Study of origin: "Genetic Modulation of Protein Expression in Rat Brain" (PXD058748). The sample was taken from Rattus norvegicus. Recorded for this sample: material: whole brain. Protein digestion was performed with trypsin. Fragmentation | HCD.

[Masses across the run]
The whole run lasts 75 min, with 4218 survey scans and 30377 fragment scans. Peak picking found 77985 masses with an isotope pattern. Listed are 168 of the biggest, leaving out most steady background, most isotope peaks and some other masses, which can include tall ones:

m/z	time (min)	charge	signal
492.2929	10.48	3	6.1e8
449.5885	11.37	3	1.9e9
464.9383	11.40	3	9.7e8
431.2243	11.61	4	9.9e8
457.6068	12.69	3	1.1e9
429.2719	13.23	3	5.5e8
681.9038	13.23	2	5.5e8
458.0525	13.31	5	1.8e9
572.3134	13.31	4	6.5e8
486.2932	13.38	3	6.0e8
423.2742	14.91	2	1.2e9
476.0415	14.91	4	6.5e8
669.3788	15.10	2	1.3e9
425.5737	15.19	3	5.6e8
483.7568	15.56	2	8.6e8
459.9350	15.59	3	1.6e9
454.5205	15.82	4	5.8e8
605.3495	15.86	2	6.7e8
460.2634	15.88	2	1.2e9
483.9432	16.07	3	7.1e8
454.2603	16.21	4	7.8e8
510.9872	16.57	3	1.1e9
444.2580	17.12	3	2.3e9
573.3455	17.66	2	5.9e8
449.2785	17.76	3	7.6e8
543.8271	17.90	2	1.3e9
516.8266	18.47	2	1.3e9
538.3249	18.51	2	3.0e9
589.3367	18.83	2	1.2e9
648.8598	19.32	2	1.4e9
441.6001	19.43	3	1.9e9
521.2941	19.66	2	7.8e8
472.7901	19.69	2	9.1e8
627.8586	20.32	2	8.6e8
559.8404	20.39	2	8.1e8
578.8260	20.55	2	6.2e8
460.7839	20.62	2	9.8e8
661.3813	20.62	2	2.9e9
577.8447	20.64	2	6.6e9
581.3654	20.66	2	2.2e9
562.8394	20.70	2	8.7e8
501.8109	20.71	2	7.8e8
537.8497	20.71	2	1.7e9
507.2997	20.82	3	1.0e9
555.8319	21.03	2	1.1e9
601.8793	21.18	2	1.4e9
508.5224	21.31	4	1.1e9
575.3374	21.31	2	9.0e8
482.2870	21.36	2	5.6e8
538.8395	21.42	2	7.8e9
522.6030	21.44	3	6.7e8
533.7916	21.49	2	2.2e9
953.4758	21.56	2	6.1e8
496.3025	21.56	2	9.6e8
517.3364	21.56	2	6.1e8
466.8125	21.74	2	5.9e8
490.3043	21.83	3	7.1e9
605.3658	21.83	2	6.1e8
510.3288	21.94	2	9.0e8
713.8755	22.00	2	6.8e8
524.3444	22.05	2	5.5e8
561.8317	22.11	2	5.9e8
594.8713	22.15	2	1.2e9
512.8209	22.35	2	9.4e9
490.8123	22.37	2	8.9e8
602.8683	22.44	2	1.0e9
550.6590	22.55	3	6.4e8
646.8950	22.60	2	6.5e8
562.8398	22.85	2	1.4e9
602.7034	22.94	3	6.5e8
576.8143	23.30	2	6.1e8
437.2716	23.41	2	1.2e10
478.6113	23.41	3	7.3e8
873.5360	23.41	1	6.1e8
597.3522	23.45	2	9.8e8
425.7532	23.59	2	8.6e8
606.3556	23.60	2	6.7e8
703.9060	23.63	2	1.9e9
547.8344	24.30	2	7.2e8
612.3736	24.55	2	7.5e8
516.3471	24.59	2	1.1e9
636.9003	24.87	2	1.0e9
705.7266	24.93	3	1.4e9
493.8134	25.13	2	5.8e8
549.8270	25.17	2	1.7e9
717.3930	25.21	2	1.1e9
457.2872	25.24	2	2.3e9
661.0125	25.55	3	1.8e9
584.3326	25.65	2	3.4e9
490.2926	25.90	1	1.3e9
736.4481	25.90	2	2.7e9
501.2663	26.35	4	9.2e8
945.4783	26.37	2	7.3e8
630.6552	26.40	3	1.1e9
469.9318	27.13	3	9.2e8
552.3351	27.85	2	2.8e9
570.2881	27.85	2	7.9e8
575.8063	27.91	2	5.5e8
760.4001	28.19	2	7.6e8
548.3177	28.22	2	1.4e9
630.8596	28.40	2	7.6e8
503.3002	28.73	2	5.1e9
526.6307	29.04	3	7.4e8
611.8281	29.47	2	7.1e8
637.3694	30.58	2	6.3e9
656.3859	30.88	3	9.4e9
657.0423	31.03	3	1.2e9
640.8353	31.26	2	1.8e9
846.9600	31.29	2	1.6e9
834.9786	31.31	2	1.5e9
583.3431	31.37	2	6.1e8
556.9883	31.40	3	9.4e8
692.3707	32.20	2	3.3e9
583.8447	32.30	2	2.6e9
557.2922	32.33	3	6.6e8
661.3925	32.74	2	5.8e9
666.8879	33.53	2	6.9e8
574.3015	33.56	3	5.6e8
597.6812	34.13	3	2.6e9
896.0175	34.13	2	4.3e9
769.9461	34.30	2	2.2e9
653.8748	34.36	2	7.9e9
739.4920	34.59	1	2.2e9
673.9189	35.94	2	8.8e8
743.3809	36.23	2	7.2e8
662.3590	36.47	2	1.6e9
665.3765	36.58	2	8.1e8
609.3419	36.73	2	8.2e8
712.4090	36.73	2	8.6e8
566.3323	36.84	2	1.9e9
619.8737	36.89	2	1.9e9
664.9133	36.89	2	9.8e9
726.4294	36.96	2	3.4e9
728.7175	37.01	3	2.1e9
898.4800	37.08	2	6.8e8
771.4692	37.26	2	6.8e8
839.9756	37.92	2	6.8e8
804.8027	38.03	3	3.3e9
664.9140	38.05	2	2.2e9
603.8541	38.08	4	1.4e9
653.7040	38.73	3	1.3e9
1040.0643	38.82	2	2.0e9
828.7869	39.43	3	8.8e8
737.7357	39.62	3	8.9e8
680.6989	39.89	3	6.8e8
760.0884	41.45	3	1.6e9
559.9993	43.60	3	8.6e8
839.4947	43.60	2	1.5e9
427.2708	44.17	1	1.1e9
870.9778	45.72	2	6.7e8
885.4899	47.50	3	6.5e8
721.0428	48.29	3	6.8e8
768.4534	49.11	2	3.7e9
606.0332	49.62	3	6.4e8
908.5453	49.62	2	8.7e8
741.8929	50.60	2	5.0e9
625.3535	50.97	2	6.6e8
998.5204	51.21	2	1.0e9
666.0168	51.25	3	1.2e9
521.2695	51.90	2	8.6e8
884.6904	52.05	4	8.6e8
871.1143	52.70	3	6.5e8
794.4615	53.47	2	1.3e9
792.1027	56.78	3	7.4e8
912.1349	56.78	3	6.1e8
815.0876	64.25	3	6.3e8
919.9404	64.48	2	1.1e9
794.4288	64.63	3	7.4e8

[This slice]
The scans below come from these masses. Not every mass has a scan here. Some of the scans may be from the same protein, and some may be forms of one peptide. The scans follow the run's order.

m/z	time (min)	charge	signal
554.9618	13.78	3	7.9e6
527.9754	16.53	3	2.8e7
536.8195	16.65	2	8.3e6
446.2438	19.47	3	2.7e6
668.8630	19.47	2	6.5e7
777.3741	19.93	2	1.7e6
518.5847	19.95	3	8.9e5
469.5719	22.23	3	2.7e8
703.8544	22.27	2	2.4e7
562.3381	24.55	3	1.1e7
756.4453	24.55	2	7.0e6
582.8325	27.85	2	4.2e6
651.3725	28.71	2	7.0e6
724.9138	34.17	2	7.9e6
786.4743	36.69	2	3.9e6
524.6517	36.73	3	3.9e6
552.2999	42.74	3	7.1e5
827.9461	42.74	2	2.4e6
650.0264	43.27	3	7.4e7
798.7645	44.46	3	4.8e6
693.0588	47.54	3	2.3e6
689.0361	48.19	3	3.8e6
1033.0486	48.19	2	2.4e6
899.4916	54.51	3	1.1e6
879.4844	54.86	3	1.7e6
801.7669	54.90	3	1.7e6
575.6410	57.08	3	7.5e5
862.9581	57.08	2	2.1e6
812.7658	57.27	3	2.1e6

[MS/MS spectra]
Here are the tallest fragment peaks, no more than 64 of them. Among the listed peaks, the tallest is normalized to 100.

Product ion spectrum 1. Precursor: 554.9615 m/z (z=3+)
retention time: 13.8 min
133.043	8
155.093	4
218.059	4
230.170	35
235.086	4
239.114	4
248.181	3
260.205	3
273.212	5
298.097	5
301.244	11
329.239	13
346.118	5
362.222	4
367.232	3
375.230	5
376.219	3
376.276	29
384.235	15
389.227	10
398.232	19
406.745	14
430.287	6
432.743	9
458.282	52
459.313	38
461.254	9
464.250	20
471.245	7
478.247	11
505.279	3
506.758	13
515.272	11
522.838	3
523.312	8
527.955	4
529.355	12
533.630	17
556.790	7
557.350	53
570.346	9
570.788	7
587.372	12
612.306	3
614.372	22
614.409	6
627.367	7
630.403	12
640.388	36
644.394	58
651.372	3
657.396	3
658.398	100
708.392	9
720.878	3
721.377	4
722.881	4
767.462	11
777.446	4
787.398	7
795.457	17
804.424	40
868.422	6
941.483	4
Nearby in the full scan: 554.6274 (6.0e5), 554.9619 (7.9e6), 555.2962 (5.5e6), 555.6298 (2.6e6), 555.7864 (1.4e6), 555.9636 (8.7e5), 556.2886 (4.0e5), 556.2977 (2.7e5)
What each peak is: {"imm(C(cam))": 133.043, "internal-C(+57.02)G": 218.059, "tag ion": 230.170, "internal-TH": 239.114, "internal-HC(+57.02)": 298.097, "a1": 301.244, "b1": 329.239, "internal-C(+57.02)GQ": 346.118, "y1": 376.276, "b5-18(2+)": 389.227, "b5(2+)": 398.232, "a2": 430.287, "b2": 458.282, "y2-64": 459.313, "b6(2+)": 478.247, "b7(2+)": 506.758, "y2": 523.312, "a3": 529.355, "parent-64(3+)": 533.630, "b3": 557.350, "b8(2+)": 570.788, "y3-64": 587.372, "a4": 630.403, "b4-18": 640.388, "y4-64": 644.394, "y3": 651.372, "b4": 658.398, "y4": 708.392, "a5": 767.462, "b5-18": 777.446, "b5": 795.457, "y5-64": 804.424, "y5": 868.422, "y6-64": 941.483}
Candidates:
* (+229.16)-VEVTHC(+57.02)GQM(+15.99)K(+229.16) (confidence 99%)
Protein: Protein argonaute-1 (Ago1, A0A8I5Y871)

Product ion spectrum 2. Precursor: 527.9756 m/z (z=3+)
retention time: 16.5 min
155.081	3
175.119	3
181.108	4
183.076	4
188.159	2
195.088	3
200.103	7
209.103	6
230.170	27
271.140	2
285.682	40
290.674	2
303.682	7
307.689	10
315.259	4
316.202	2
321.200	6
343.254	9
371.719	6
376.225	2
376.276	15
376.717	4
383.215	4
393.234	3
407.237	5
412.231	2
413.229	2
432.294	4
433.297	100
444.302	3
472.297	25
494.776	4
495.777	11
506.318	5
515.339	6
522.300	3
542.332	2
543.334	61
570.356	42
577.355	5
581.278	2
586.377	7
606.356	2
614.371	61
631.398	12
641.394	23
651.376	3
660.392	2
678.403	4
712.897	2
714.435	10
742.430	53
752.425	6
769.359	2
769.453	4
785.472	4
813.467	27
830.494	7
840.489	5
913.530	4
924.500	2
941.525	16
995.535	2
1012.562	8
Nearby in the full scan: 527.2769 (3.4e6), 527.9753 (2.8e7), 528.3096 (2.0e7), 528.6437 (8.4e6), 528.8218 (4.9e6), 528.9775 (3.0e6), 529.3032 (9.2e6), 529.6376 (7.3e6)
What each peak is: {"internal-AH-28": 181.108, "internal-HG": 195.088, "internal-AQ": 200.103, "internal-AH": 209.103, "tag ion": 230.170, "internal-AAQ": 271.140, "y3(2+)": 285.682, "a1": 315.259, "y4(2+)": 321.200, "b1": 343.254, "y1": 376.276, "y5-17(2+)": 376.717, "y6-17(2+)": 412.231, "y2": 433.297, "a2": 444.302, "b2": 472.297, "a3": 515.339, "parent-17(3+)": 522.300, "b3": 543.334, "y3": 570.356, "a4": 586.377, "b4": 614.371, "y4": 641.394, "a5": 714.435, "b5": 742.430, "y5-17": 752.425, "y5": 769.453, "a6": 785.472, "b6": 813.467, "y6": 840.489, "a7": 913.530, "b7-17": 924.500, "b7": 941.525, "b8-17": 995.535, "b8": 1012.562}
Candidates:
* (+229.16)-LEAAQAQAHGK(+229.16) (confidence 99%)
Protein: Rho guanine nucleotide exchange factor 33 (Arhgef33, A0ABK0L5X8)

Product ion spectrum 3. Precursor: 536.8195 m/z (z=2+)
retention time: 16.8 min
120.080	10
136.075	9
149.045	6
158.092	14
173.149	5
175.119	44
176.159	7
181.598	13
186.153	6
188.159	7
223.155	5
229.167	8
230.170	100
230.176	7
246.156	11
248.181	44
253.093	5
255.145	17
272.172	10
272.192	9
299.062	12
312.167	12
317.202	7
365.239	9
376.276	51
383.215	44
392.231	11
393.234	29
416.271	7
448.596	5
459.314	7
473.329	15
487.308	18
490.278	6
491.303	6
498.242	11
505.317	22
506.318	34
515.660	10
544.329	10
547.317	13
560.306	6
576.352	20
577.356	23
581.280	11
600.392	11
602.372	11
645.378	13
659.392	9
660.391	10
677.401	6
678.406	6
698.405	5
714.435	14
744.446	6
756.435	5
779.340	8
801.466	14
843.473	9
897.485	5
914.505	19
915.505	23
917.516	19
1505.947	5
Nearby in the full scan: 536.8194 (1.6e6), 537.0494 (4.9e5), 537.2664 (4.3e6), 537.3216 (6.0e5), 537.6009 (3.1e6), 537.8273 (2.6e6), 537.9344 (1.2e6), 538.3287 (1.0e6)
What each peak is: {"y1-17": 158.092, "y1": 175.119, "tag ion": 230.170, "y2-17": 255.145, "y2": 272.172, "b1": 317.202, "b4": 645.378, "y7": 756.435, "b6": 801.466}
Candidates:
* (+229.16)-SLQSGVPR (confidence 45%)
Protein: Transmembrane protein 223 (Tmem223, D4AC93), if the peptide is right

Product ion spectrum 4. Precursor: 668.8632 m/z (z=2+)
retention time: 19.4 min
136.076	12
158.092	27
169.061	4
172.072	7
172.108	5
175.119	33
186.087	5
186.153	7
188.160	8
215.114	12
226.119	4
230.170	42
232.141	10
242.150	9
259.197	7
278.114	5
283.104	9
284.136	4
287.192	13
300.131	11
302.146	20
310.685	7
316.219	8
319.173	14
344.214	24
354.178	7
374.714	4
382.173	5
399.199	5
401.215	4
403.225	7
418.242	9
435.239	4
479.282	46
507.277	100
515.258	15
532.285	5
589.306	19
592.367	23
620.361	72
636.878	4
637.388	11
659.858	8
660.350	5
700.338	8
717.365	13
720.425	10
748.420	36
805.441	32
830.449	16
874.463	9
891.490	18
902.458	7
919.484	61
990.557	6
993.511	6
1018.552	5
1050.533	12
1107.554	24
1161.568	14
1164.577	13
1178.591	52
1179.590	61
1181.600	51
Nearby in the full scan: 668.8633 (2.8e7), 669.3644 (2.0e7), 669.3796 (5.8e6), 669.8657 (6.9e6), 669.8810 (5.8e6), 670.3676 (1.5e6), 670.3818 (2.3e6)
What each peak is: {"imm(Y)": 136.076, "y1-17": 158.092, "internal-GN": 172.072, "y1": 175.119, "internal-QG": 186.087, "y2-17": 215.114, "tag ion": 230.170, "y2": 232.141, "internal-LQ": 242.150, "a1": 259.197, "b1": 287.192, "internal-QGN": 300.131, "y3-17": 302.146, "a2": 316.219, "y3": 319.173, "b2": 344.214, "internal-QGNV": 399.199, "y4-17": 401.215, "y4": 418.242, "a3": 479.282, "b3": 507.277, "y5-17": 515.258, "y5": 532.285, "y6": 589.306, "a4": 592.367, "b4": 620.361, "parent-18(2+)": 659.858, "parent-17(2+)": 660.350, "y7-17": 700.338, "y7": 717.365, "a5": 720.425, "b5": 748.420, "b6": 805.441, "y8": 830.449, "a7": 891.490, "b7-17": 902.458, "b7": 919.484, "a8": 990.557, "y9": 993.511, "b8": 1018.552, "y10": 1050.533}
Candidates:
* (+229.16)-GGYLQGNVSGR (confidence 99%)
Protein: Solute carrier family 7 member 11 (Slc7a11, A0ABK0LY33)

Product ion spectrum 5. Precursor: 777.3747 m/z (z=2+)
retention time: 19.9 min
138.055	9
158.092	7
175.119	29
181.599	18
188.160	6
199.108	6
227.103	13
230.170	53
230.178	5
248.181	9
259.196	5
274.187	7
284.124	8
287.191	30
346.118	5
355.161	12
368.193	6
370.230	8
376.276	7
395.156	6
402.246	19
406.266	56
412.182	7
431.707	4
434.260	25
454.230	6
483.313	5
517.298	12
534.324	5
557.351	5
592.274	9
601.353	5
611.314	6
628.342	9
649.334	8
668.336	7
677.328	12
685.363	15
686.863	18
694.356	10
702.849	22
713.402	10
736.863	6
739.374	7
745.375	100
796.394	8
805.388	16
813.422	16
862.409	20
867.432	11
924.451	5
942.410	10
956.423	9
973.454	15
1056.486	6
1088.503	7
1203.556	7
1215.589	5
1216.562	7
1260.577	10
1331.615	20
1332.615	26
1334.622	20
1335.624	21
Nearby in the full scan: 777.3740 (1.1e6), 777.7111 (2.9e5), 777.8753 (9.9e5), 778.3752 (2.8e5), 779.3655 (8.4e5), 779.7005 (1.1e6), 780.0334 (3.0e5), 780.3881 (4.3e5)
What each peak is: {"y1-17": 158.092, "y1": 175.119, "tag ion": 230.170, "a1": 259.196, "y2": 274.187, "internal-GPE": 284.124, "b1": 287.191, "internal-C(+57.02)QG": 346.118, "internal-PEQ": 355.161, "y3": 402.246, "a2": 406.266, "internal-QGPE": 412.182, "b2": 434.260, "internal-PEQV": 454.230, "b3-64": 517.298, "y5-17": 611.314, "y5": 628.342, "y6-17": 668.336, "b4-64": 677.328, "y6": 685.363, "parent-64(2+)": 745.375, "y7-17": 796.394, "b5-64": 805.388, "y7": 813.422, "b6-64": 862.409, "y8-17": 956.423, "y8": 973.454, "y9-64": 1056.486, "b8-64": 1088.503, "y10-64": 1203.556, "b9-64": 1216.562}
Candidates:
* (+229.16)-GFM(+15.99)C(+57.02)QGPEQVR (confidence 99%)
Protein: Leucine-rich repeat transmembrane protein FLRT2 (Flrt2, D3ZTV3)

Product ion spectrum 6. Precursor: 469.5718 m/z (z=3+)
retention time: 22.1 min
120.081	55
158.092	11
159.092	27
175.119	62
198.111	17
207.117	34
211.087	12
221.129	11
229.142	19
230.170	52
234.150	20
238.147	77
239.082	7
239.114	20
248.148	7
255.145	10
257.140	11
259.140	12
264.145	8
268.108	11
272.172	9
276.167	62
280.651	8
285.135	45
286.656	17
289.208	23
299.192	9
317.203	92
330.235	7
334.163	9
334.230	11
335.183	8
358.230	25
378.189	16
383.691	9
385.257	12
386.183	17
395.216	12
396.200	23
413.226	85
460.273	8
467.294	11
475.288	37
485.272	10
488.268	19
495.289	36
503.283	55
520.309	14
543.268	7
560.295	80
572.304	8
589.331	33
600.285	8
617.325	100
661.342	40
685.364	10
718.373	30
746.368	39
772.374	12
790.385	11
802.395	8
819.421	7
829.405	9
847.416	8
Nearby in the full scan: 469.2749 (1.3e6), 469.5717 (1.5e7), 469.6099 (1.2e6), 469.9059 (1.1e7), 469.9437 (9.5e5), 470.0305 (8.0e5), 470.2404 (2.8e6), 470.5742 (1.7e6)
What each peak is: {"imm(F)": 120.081, "y1-17": 158.092, "imm(W)": 159.092, "y1": 175.119, "y3-18(2+)": 198.111, "y3(2+)": 207.117, "tag ion": 230.170, "internal-HT": 239.114, "internal-FH-28": 257.140, "y2-17": 259.140, "y2": 276.167, "y4(2+)": 280.651, "internal-FH": 285.135, "a1": 289.208, "b1": 317.203, "internal-TFH": 386.183, "y3-18": 395.216, "y3-17": 396.200, "y3": 413.226, "a2": 475.288, "b2-18": 485.272, "b2": 503.283, "y4-17": 543.268, "y4": 560.295, "a3": 589.331, "b3": 617.325, "y5": 661.342, "a4": 718.373, "b4": 746.368, "y6-18": 772.374, "y6": 790.385, "a5": 819.421, "b5-18": 829.405, "b5": 847.416}
Candidates:
* (+229.16)-SWNETFHTR (confidence 99%)
Protein: ATP synthase peripheral stalk subunit d, mitochondrial (Atp5pd, P31399)

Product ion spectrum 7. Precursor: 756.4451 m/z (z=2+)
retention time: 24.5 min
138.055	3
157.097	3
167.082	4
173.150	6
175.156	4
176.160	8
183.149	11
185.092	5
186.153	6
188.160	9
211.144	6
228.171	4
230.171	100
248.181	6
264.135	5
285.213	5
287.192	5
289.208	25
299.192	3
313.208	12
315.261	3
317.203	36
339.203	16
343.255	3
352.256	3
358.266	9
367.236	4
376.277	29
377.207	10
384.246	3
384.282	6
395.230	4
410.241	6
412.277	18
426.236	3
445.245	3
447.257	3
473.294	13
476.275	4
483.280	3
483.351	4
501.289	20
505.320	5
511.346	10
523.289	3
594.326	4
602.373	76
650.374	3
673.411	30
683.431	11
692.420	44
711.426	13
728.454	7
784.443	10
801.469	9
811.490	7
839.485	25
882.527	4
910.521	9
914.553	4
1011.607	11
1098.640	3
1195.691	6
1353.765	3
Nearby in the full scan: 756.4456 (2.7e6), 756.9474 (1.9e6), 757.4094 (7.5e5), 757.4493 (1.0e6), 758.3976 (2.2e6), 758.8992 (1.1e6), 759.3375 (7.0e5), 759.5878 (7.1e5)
What each peak is: {"internal-PS-28": 157.097, "internal-PS-18": 167.082, "internal-PL-28": 183.149, "internal-PS": 185.092, "internal-PL": 211.144, "tag ion": 230.171, "a1": 289.208, "b1": 317.203, "internal-PLQ": 339.203, "y1-18": 358.266, "y1": 376.277, "internal-PSPL": 395.230, "internal-PLQA": 410.241, "internal-SPLQ": 426.236, "a3": 473.294, "b3-18": 483.280, "b3": 501.289, "y2": 505.320, "internal-PSPLQ": 523.289, "internal-PSPLQA": 594.326, "y3": 602.373, "y4": 673.411, "a5": 683.431, "b5": 711.426, "y5-17": 784.443, "y5": 801.469, "a6": 811.490, "b6": 839.485, "a7": 882.527, "b7": 910.521, "y6": 914.553, "y7": 1011.607, "y8": 1098.640, "y9": 1195.691}
Candidates:
* (+229.16)-SPSPLQAPEK(+229.16) (confidence 99%)
Protein: EFR3 homolog B (Efr3b, A0A8I5ZM57)

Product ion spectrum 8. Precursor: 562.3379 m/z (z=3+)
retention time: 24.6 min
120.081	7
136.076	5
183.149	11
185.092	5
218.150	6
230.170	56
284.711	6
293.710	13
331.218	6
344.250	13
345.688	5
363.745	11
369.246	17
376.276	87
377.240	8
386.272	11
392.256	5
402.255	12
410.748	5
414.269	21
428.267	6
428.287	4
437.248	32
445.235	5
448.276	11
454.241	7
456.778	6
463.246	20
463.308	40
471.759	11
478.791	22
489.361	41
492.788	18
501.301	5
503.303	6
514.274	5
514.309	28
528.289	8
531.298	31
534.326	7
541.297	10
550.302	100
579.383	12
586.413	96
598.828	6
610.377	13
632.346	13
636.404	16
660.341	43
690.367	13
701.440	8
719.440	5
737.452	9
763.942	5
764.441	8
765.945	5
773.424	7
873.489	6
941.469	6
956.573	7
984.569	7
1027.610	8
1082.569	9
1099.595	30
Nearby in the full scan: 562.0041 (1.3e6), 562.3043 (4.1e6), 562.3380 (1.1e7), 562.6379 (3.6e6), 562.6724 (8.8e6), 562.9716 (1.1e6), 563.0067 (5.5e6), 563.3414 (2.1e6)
What each peak is: {"tag ion": 230.170, "y3(2+)": 293.710, "y1": 376.276, "b1": 386.272, "b6(2+)": 428.267, "y2": 489.361, "b7(2+)": 492.788, "b8-18(2+)": 541.297, "b8(2+)": 550.302, "b3-17": 579.383, "y3": 586.413, "b9(2+)": 598.828, "b4-17": 636.404, "y4": 701.440, "b5-17": 737.452, "a7": 956.573, "b7": 984.569, "b8-17": 1082.569, "b8": 1099.595}
Candidates:
* (+229.16)-RPLGTTEDPLK(+229.16) (confidence 99%)
Protein: HCLS1-binding protein 3 (RGD1311331_predicted, A6HAL7)

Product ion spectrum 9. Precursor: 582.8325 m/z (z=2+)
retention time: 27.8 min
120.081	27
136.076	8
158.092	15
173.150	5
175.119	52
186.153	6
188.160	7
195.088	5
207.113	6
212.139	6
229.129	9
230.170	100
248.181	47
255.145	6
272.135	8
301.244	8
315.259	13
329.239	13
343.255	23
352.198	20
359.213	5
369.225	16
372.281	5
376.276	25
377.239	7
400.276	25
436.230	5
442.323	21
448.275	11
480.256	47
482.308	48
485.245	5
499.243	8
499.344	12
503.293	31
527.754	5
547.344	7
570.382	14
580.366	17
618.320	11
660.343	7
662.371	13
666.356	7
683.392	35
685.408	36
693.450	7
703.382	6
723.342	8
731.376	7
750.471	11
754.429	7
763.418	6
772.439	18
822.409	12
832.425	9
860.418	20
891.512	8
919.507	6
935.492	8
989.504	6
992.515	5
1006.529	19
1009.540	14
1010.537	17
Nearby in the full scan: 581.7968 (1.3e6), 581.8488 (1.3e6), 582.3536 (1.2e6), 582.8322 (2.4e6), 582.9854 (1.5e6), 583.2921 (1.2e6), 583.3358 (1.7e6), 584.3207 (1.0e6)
What each peak is: {"imm(F)": 120.081, "y1-17": 158.092, "y1": 175.119, "y2-17": 229.129, "tag ion": 230.170, "a1": 315.259, "b1": 343.255, "b2": 442.323, "y4": 480.256, "b3": 570.382, "b4": 685.408, "y6": 723.342, "b5-18": 754.429, "b5": 772.439, "y7": 822.409, "a6": 891.512, "b6": 919.507}
Candidates:
* (+229.16)-LVQDSFAR (confidence 99%)
Protein: Ral GTPase-activating protein subunit alpha-2 (Ralgapa2, P86411)

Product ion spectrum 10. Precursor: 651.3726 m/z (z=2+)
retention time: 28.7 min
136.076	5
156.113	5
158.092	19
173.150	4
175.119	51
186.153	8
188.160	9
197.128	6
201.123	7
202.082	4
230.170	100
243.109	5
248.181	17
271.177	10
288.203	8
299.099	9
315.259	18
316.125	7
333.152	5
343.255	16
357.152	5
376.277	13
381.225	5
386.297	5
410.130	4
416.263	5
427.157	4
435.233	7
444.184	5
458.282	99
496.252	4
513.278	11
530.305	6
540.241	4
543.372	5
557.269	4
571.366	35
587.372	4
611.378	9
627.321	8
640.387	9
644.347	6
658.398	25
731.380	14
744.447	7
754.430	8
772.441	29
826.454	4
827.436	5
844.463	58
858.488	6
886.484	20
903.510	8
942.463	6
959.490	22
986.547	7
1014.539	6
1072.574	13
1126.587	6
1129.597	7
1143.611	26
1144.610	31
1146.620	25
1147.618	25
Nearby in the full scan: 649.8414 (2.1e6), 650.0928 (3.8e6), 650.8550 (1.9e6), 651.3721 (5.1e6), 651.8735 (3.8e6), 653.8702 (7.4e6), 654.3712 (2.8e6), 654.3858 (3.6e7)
What each peak is: {"y1-17": 158.092, "y1": 175.119, "internal-IS": 201.123, "internal-SN": 202.082, "tag ion": 230.170, "internal-NQ": 243.109, "y2-17": 271.177, "y2": 288.203, "a1": 315.259, "internal-SNN": 316.125, "b1": 343.255, "internal-NNQ": 357.152, "y3": 416.263, "internal-SNNQ": 444.184, "b2": 458.282, "y4-17": 513.278, "y4": 530.305, "a3": 543.372, "b3": 571.366, "y5-17": 627.321, "b4-18": 640.387, "y5": 644.347, "b4": 658.398, "y6": 731.380, "a5": 744.447, "b5-18": 754.430, "b5": 772.441, "y7-18": 826.454, "y7-17": 827.436, "y7": 844.463, "a6": 858.488, "b6": 886.484, "y8-17": 942.463, "y8": 959.490, "a7": 986.547, "b7": 1014.539}
Candidates:
* (+229.16)-LDISNNQLR (confidence 99%)
Protein: Leucine-rich repeat transmembrane protein FLRT2 (Flrt2, D3ZTV3)

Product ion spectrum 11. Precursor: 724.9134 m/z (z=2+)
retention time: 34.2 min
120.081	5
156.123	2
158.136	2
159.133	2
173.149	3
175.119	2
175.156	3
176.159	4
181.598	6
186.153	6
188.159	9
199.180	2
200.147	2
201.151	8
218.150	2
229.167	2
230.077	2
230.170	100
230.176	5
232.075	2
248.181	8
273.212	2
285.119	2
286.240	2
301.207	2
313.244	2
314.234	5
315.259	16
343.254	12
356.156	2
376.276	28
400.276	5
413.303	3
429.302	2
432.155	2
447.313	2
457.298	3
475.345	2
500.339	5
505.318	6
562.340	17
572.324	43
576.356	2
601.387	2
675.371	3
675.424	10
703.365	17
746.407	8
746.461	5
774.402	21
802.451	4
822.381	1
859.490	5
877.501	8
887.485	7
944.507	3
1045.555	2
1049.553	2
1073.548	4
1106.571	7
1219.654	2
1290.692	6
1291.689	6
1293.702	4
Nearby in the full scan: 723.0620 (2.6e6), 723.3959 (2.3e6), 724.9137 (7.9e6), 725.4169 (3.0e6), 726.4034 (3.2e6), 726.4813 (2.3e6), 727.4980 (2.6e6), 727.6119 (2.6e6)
What each peak is: {"internal-GGD": 230.077, "tag ion": 230.170, "a1": 315.259, "b1": 343.254, "y1": 376.276, "b2": 400.276, "a3": 429.302, "b3": 457.298, "y2": 505.318, "y3": 562.340, "b4": 572.324, "a5": 675.371, "y4": 675.424, "b5": 703.365, "a6": 746.407, "y5": 746.461, "b6": 774.402, "y6-18": 859.490, "y6": 877.501, "b7": 887.485, "b8": 944.507, "a9": 1045.555, "y8": 1049.553, "b9": 1073.548, "y9": 1106.571}
Candidates:
* (+229.16)-LGGDMALGEK(+229.16) (confidence 99%)
Protein: AHNAK nucleoprotein 2 (Ahnak2, A0A8I6AAE1)

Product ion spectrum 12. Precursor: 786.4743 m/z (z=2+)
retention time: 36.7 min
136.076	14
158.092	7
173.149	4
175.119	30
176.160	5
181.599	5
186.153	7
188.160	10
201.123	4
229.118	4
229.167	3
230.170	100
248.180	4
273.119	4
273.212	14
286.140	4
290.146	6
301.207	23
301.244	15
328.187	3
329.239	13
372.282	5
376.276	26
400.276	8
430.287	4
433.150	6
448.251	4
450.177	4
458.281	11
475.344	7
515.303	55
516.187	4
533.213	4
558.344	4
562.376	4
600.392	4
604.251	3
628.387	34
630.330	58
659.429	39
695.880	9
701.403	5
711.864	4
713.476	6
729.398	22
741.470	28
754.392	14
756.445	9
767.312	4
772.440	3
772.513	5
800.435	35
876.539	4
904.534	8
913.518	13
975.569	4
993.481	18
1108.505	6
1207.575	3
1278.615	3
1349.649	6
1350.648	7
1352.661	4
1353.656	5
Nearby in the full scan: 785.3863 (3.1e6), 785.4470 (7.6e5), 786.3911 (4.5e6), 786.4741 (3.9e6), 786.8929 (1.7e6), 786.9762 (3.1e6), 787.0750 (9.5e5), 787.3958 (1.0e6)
What each peak is: {"tag ion": 230.170, "internal-DVA": 286.140, "a1": 301.244, "b1": 329.239, "y1": 376.276, "a2": 430.287, "b2": 458.281, "y2": 475.344, "b3": 515.303, "y3": 562.376, "b4": 630.330, "y4": 659.429, "a5": 701.403, "b5": 729.398, "a6": 772.440, "y5": 772.513, "b6": 800.435, "b7": 913.518}
Candidates:
* (+229.16)-VEGDVALPSVK(+229.16) (confidence 99%)
Protein: AHNAK nucleoprotein 2 (Ahnak2, A0A8I6AAE1)

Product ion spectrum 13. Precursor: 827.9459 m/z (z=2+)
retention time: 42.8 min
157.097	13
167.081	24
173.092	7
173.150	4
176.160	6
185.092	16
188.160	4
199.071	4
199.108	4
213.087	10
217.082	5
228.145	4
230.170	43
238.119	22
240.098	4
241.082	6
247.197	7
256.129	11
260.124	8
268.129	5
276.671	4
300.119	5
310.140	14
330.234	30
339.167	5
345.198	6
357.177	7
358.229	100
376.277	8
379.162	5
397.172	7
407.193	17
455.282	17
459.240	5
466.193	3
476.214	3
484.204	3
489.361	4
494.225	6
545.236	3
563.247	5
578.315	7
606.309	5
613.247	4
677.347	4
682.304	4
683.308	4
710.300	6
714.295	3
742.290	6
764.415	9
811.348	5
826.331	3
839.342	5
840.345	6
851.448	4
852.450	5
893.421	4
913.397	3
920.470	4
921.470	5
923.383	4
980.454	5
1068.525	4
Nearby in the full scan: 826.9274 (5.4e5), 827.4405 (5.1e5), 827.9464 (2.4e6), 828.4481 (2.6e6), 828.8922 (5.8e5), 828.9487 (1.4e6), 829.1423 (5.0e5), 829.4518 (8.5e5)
What each peak is: {"tag ion": 230.170, "b1": 345.198, "y1": 376.277, "b2": 459.240, "y2": 489.361, "a3": 578.315, "b3": 606.309, "b4": 677.347, "b6": 893.421, "b7": 980.454}
Candidates:
* (+229.16)-DNFASESWLK(+229.16) (confidence 90%)
Protein: Sacsin (Sacs, D4A1D3)

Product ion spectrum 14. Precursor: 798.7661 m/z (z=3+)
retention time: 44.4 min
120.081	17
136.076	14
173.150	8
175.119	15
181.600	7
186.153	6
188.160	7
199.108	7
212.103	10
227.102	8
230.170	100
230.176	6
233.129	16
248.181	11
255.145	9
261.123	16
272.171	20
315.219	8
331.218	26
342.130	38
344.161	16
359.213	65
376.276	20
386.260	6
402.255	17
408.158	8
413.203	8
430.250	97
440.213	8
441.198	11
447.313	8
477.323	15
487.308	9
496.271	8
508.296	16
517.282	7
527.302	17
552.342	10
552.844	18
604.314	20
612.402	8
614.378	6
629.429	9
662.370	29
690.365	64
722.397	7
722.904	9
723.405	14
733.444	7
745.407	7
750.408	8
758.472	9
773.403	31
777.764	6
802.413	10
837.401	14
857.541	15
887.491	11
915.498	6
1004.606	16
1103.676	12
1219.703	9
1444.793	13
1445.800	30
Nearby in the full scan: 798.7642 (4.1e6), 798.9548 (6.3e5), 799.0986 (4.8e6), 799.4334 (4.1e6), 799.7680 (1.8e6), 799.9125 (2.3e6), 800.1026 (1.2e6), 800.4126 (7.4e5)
What each peak is: {"imm(F)": 120.081, "imm(Y)": 136.076, "y1": 175.119, "internal-PE-28": 199.108, "internal-PE": 227.102, "tag ion": 230.170, "internal-PY-28": 233.129, "y2-17": 255.145, "internal-PY": 261.123, "y2": 272.171, "y3(2+)": 315.219, "a1": 331.218, "internal-PED": 342.130, "b1": 359.213, "a2": 402.255, "internal-PYM(+15.99)": 408.158, "b2": 430.250, "internal-PEDV": 441.198, "internal-EK(+229.16)": 487.308, "b3": 527.302, "y7(2+)": 552.342, "y3-17": 612.402, "y3": 629.429, "a4": 662.370, "b4": 690.365, "y10(2+)": 722.904, "y10(2+)+i": 723.405, "internal-FVEK(+229.16)": 733.444, "y4": 758.472, "b5-64": 773.403, "b5": 837.401, "y5": 857.541, "y6": 1004.606, "y7": 1103.676, "y10": 1444.793}
Candidates:
* (+229.16)-EAPYM(+15.99)LPEDVFVEK(+229.16)PR (confidence 99%)
Protein: EFR3 homolog B (Efr3b, A0A8I5ZM57)

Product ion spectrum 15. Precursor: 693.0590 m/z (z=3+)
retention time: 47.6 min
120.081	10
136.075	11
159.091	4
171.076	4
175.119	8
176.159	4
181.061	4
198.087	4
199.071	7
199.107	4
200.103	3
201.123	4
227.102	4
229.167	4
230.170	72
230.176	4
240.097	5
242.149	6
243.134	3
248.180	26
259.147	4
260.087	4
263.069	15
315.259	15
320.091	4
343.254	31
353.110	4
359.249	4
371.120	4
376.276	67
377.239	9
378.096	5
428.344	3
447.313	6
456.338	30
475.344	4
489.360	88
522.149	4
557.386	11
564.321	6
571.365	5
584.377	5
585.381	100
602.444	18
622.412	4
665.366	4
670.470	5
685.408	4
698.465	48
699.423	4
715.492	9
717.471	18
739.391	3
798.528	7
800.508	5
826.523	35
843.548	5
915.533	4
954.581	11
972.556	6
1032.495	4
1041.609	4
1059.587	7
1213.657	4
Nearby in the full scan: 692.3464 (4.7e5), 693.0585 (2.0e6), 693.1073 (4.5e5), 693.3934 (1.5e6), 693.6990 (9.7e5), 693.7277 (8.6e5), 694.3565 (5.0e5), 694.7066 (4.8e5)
What each peak is: {"tag ion": 230.170, "internal-LQ": 242.149, "internal-LE": 243.134, "internal-SGD": 260.087, "internal-DM(+15.99)": 263.069, "a1": 315.259, "internal-GDM(+15.99)": 320.091, "b1": 343.254, "y1-17": 359.249, "y1": 376.276, "internal-DM(+15.99)D": 378.096, "a2": 428.344, "b2": 456.338, "y2": 489.360, "a3": 557.386, "b3": 585.381, "y3": 602.444, "a4": 670.470, "b4": 698.465, "y4": 717.471, "a5": 798.528, "y5-64": 800.508, "b5": 826.523, "y6-64": 915.533, "b6": 954.581, "y7-64": 972.556, "b7": 1041.609, "y8-64": 1059.587, "b9": 1213.657}
Candidates:
* (+229.16)-ILELQQSGDM(+15.99)DILK(+229.16) (confidence 99%)
Protein: Glutamate receptor ionotropic, delta-2 (Grid2, Q63226)

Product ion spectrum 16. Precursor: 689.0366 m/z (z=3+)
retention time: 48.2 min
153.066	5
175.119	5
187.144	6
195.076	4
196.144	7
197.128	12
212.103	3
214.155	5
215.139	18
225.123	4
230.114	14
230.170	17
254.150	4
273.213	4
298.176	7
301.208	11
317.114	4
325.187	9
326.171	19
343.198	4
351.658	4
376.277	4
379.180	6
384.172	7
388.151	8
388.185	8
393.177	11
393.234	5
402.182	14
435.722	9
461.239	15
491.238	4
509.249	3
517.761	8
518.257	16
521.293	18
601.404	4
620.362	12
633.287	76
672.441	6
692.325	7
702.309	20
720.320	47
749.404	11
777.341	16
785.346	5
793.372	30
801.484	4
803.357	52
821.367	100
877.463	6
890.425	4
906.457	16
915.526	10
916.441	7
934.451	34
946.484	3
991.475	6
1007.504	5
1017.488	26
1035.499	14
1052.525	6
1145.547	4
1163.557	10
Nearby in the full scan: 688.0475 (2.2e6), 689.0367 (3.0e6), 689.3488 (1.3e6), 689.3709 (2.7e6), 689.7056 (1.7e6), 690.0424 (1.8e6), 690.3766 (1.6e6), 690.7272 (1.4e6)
What each peak is: {"y1": 175.119, "tag ion": 230.170, "y5(2+)": 301.208, "b1": 393.234, "b2": 521.293, "y5": 601.404, "b3": 620.362, "y6": 672.441, "b4": 749.404, "y7": 801.484, "b5": 877.463, "y8": 915.526}
Candidates:
* (+229.16)-YQVEQC(+57.02)INEASIIIR (confidence 90%)
Protein: Spermatid perinuclear RNA-binding protein (Strbp, Q9JKU6)

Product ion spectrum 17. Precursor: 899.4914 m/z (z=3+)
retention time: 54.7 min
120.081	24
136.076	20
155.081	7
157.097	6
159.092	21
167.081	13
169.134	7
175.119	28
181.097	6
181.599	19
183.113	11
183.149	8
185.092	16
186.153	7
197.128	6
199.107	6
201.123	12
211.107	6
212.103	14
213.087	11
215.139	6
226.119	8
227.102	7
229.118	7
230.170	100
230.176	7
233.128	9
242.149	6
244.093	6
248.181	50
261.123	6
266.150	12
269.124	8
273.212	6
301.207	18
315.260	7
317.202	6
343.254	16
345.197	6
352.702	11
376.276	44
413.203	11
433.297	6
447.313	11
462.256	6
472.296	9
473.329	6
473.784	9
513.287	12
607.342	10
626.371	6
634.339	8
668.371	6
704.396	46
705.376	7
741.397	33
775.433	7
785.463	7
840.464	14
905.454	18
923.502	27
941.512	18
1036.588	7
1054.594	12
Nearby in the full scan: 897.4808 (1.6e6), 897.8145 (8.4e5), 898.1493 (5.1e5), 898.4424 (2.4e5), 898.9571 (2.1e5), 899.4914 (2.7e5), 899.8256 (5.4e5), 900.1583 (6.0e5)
What each peak is: {"tag ion": 230.170, "a1": 273.212, "b1": 301.207, "y4(2+)": 352.702, "y1": 376.276, "internal-PSVE": 413.203, "y2": 447.313, "b3": 513.287, "y3": 607.342, "b4": 626.371, "y4": 704.396, "b5": 741.397, "y5": 775.433, "b6": 840.464, "b7-18": 923.502, "b7": 941.512, "b8-18": 1036.588, "b8": 1054.594}
Candidates:
* (+229.16)-APDLDVTLPSVEVDIQAPC(+57.02)AK(+229.16) (confidence 99%)
Protein: AHNAK nucleoprotein 2 (Ahnak2, A0A8I6AAE1)

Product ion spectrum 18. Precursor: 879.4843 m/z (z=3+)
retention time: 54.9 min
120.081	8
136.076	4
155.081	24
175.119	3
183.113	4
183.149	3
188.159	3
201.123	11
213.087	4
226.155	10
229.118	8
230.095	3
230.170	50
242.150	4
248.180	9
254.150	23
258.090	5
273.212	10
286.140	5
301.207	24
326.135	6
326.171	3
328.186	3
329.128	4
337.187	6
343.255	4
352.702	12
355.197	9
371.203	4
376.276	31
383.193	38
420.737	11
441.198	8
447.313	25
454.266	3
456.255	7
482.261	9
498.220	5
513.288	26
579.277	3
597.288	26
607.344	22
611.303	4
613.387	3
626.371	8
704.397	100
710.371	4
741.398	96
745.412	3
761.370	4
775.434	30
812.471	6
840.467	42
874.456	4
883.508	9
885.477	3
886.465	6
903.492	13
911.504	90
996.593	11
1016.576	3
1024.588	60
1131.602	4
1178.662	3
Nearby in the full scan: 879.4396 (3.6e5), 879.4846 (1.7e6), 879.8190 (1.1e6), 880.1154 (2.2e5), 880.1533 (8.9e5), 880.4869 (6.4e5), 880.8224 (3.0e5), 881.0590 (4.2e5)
What each peak is: {"internal-PG": 155.081, "internal-DL-28": 201.123, "internal-PD": 213.087, "internal-DL": 229.118, "internal-PC(+57.02)-28": 230.095, "tag ion": 230.170, "internal-IQ": 242.150, "internal-PGV": 254.150, "internal-PC(+57.02)": 258.090, "a1": 273.212, "internal-DVA": 286.140, "b1": 301.207, "internal-PDL": 326.171, "internal-LDV": 328.186, "internal-APC(+57.02)": 329.128, "y4(2+)": 352.702, "y1": 376.276, "internal-PGVE": 383.193, "internal-PDLD": 441.198, "y2": 447.313, "internal-PGVEV": 482.261, "b3": 513.288, "internal-PGVEVD": 597.288, "y3": 607.344, "internal-PDLDVA": 611.303, "b4": 626.371, "y4": 704.397, "b5": 741.398, "y5": 775.434, "a6": 812.471, "b6": 840.467, "a7": 883.508, "y6-17": 886.465, "y6": 903.492, "b7": 911.504, "a8": 996.593, "y7": 1016.576, "b8": 1024.588, "y8": 1131.602, "b10": 1178.662}
Candidates:
* (+229.16)-APDLDVALPGVEVDIQAPC(+57.02)AK(+229.16) (confidence 99%)
Protein: AHNAK nucleoprotein 2 (Ahnak2, A0A8I6AAE1)

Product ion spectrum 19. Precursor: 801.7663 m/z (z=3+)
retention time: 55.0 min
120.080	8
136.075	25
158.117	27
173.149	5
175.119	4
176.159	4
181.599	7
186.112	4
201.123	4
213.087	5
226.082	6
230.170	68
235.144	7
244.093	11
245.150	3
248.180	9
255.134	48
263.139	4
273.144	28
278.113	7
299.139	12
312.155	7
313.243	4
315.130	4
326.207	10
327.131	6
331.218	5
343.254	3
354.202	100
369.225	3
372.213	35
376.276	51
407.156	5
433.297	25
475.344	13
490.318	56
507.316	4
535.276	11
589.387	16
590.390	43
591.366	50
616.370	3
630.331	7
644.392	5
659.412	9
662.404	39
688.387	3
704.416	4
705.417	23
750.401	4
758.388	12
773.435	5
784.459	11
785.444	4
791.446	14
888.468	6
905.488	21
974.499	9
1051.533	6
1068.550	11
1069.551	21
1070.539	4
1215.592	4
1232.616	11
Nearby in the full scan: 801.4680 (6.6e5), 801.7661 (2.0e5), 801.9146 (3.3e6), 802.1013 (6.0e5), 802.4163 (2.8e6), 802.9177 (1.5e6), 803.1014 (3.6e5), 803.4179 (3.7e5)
What each peak is: {"tag ion": 230.170, "b1": 331.218, "y1": 376.276, "y2": 507.316, "b4": 630.331, "y4": 750.401, "b5": 758.388, "b8-18": 1051.533}
Candidates:
* (+229.16)-TPSDQPVDIGTSLIQDMK(+229.16) (confidence 90%)
Protein: Leucine zipper like post translational regulator 1 (Lztr1, A0ABZ3NNP9)

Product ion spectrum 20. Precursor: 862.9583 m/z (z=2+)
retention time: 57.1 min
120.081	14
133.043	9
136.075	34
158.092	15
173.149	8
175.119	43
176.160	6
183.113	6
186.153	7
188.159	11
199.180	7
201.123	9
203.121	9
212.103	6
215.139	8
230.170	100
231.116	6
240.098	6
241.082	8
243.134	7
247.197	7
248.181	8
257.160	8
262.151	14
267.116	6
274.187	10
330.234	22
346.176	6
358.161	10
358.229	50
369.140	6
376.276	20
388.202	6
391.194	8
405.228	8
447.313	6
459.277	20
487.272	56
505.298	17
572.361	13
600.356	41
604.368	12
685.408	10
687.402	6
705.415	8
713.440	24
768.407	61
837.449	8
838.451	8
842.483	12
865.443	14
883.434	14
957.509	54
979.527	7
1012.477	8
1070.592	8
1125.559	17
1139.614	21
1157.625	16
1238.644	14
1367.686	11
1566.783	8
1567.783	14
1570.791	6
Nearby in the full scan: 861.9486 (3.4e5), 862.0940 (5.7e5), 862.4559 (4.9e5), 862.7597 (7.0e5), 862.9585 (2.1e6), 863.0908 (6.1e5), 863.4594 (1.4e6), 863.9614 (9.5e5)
What each peak is: {"imm(Y)": 136.075, "y1-17": 158.092, "y1": 175.119, "internal-LS-18": 183.113, "internal-LS": 201.123, "internal-MV-28": 203.121, "internal-EI-28": 215.139, "tag ion": 230.170, "internal-MV": 231.116, "internal-EI": 243.134, "y2-17": 257.160, "y2": 274.187, "a1": 330.234, "internal-IED": 358.161, "b1": 358.229, "y3-17": 388.202, "y3": 405.228, "a2": 459.277, "b2": 487.272, "a3": 572.361, "b3": 600.356, "b4": 713.440, "y6": 768.407, "b5": 842.483, "y7": 883.434, "b6": 957.509, "y8": 1012.477, "b7": 1070.592, "y9": 1125.559, "b8-18": 1139.614, "b8": 1157.625, "y10": 1238.644, "y11": 1367.686}
Candidates:
* (+229.16)-QEIIEDLSYMVR (confidence 99%)
Protein: Protein argonaute-1 (Ago1, A0A8I5Y871)

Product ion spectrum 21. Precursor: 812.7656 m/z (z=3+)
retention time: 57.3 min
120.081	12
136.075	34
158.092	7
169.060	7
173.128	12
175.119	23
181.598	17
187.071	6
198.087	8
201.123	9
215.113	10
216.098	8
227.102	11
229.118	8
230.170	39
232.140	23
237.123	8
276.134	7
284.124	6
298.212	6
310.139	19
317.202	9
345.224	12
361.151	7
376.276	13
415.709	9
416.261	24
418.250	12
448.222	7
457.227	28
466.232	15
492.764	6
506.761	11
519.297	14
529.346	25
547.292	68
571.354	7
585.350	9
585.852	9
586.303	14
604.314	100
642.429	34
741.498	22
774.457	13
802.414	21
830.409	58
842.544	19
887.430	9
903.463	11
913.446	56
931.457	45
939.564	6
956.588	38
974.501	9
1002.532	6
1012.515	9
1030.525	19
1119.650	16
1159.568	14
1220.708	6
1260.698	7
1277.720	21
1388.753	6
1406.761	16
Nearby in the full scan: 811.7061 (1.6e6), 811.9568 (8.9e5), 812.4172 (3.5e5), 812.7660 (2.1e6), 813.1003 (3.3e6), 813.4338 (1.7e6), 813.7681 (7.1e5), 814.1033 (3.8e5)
What each peak is: {"imm(Y)": 136.075, "y1-17": 158.092, "internal-EG-18": 169.060, "internal-TV-28": 173.128, "y1": 175.119, "internal-EG": 187.071, "internal-NT-18": 198.087, "internal-TV": 201.123, "y2-17": 215.113, "internal-NT": 216.098, "internal-PE": 227.102, "internal-VE": 229.118, "tag ion": 230.170, "y2": 232.140, "internal-EGP": 284.124, "internal-LLA": 298.212, "b1": 317.202, "y3": 345.224, "y4": 416.261, "b2": 418.250, "a3": 519.297, "y5": 529.346, "b3": 547.292, "b4-18": 586.303, "b4": 604.314, "y6": 642.429, "y7": 741.498, "a6": 802.414, "b6": 830.409, "y8": 842.544, "a7": 903.463, "b7-18": 913.446, "b7": 931.457, "y9-17": 939.564, "y9": 956.588, "a8": 1002.532, "b8-18": 1012.515, "b8": 1030.525, "y10": 1119.650, "b9": 1159.568, "y11": 1220.708, "y12-17": 1260.698, "y12": 1277.720, "y13-18": 1388.753, "y13": 1406.761}
Candidates:
* (+229.16)-STEGPETVEGTYNTVLLAIGR (confidence 99%)
Protein: thioredoxin-disulfide reductase (NADPH) (Txnrd3, A0A0G2K0G3)

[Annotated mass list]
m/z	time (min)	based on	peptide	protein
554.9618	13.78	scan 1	(+229.16)-VEVTHC(+57.02)GQM(+15.99)K(+229.16)	Ago1
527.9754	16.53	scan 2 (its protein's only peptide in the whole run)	(+229.16)-LEAAQAQAHGK(+229.16)	Arhgef33 (rests on one peptide)
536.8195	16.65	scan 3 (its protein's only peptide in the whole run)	(+229.16)-SLQSGVPR (only a guess)	Tmem223, if the peptide is right (rests on one peptide)
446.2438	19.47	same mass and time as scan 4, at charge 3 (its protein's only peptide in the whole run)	(+229.16)-GGYLQGNVSGR	Slc7a11 (rests on one peptide)
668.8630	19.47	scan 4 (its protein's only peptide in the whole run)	(+229.16)-GGYLQGNVSGR	Slc7a11 (rests on one peptide)
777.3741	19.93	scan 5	(+229.16)-GFM(+15.99)C(+57.02)QGPEQVR	Flrt2
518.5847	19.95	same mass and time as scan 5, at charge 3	(+229.16)-GFM(+15.99)C(+57.02)QGPEQVR	Flrt2
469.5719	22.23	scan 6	(+229.16)-SWNETFHTR	Atp5pd
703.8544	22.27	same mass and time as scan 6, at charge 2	(+229.16)-SWNETFHTR	Atp5pd
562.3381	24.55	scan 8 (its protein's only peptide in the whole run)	(+229.16)-RPLGTTEDPLK(+229.16)	HCLS1-binding protein 3 (A6HAL7) (rests on one peptide)
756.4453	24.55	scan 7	(+229.16)-SPSPLQAPEK(+229.16)	Efr3b
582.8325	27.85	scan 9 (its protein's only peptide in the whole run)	(+229.16)-LVQDSFAR	Ralgapa2 (rests on one peptide)
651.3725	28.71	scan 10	(+229.16)-LDISNNQLR	Flrt2
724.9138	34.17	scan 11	(+229.16)-LGGDMALGEK(+229.16)	Ahnak2
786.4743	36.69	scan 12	(+229.16)-VEGDVALPSVK(+229.16)	Ahnak2
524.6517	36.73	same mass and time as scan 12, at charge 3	(+229.16)-VEGDVALPSVK(+229.16)	Ahnak2
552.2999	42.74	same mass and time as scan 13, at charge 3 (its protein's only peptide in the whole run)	(+229.16)-DNFASESWLK(+229.16)	Sacs (rests on one peptide)
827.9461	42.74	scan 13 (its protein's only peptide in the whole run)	(+229.16)-DNFASESWLK(+229.16)	Sacs (rests on one peptide)
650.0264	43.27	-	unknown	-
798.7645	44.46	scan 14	(+229.16)-EAPYM(+15.99)LPEDVFVEK(+229.16)PR	Efr3b
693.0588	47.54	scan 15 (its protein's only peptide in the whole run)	(+229.16)-ILELQQSGDM(+15.99)DILK(+229.16)	Grid2 (rests on one peptide)
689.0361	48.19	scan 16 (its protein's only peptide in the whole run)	(+229.16)-YQVEQC(+57.02)INEASIIIR	Strbp (rests on one peptide)
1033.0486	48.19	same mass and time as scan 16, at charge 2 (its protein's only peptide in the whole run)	(+229.16)-YQVEQC(+57.02)INEASIIIR	Strbp (rests on one peptide)
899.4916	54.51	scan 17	(+229.16)-APDLDVTLPSVEVDIQAPC(+57.02)AK(+229.16)	Ahnak2
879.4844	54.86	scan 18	(+229.16)-APDLDVALPGVEVDIQAPC(+57.02)AK(+229.16)	Ahnak2
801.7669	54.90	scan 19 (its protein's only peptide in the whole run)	(+229.16)-TPSDQPVDIGTSLIQDMK(+229.16)	Lztr1 (rests on one peptide)
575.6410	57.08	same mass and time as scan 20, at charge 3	(+229.16)-QEIIEDLSYMVR	Ago1
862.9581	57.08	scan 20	(+229.16)-QEIIEDLSYMVR	Ago1
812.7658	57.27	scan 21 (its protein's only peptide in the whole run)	(+229.16)-STEGPETVEGTYNTVLLAIGR	Txnrd3 (rests on one peptide)

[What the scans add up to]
- Scans 1 and 20: 2 peptides of Protein argonaute-1 (Ago1, A0A8I5Y871). These scans cover residues 276-285 and 645-656 of its 868 residues.
- Scans 5 and 10: 2 peptides of Leucine-rich repeat transmembrane protein FLRT2 (Flrt2, D3ZTV3). These scans cover residues 281-289 and 336-346 of its 660 residues.
- Scans 7 and 14: 2 peptides of EFR3 homolog B (Efr3b, A0A8I5ZM57). These scans cover residues 214-223 and 626-641 of its 817 residues.
- Scans 11, 12, 17 and 18: 4 peptides of AHNAK nucleoprotein 2 (Ahnak2, A0A8I6AAE1). These scans cover residues 539-559, 1736-1756, 1806-1816 and 3806-3815 of its 7434 residues.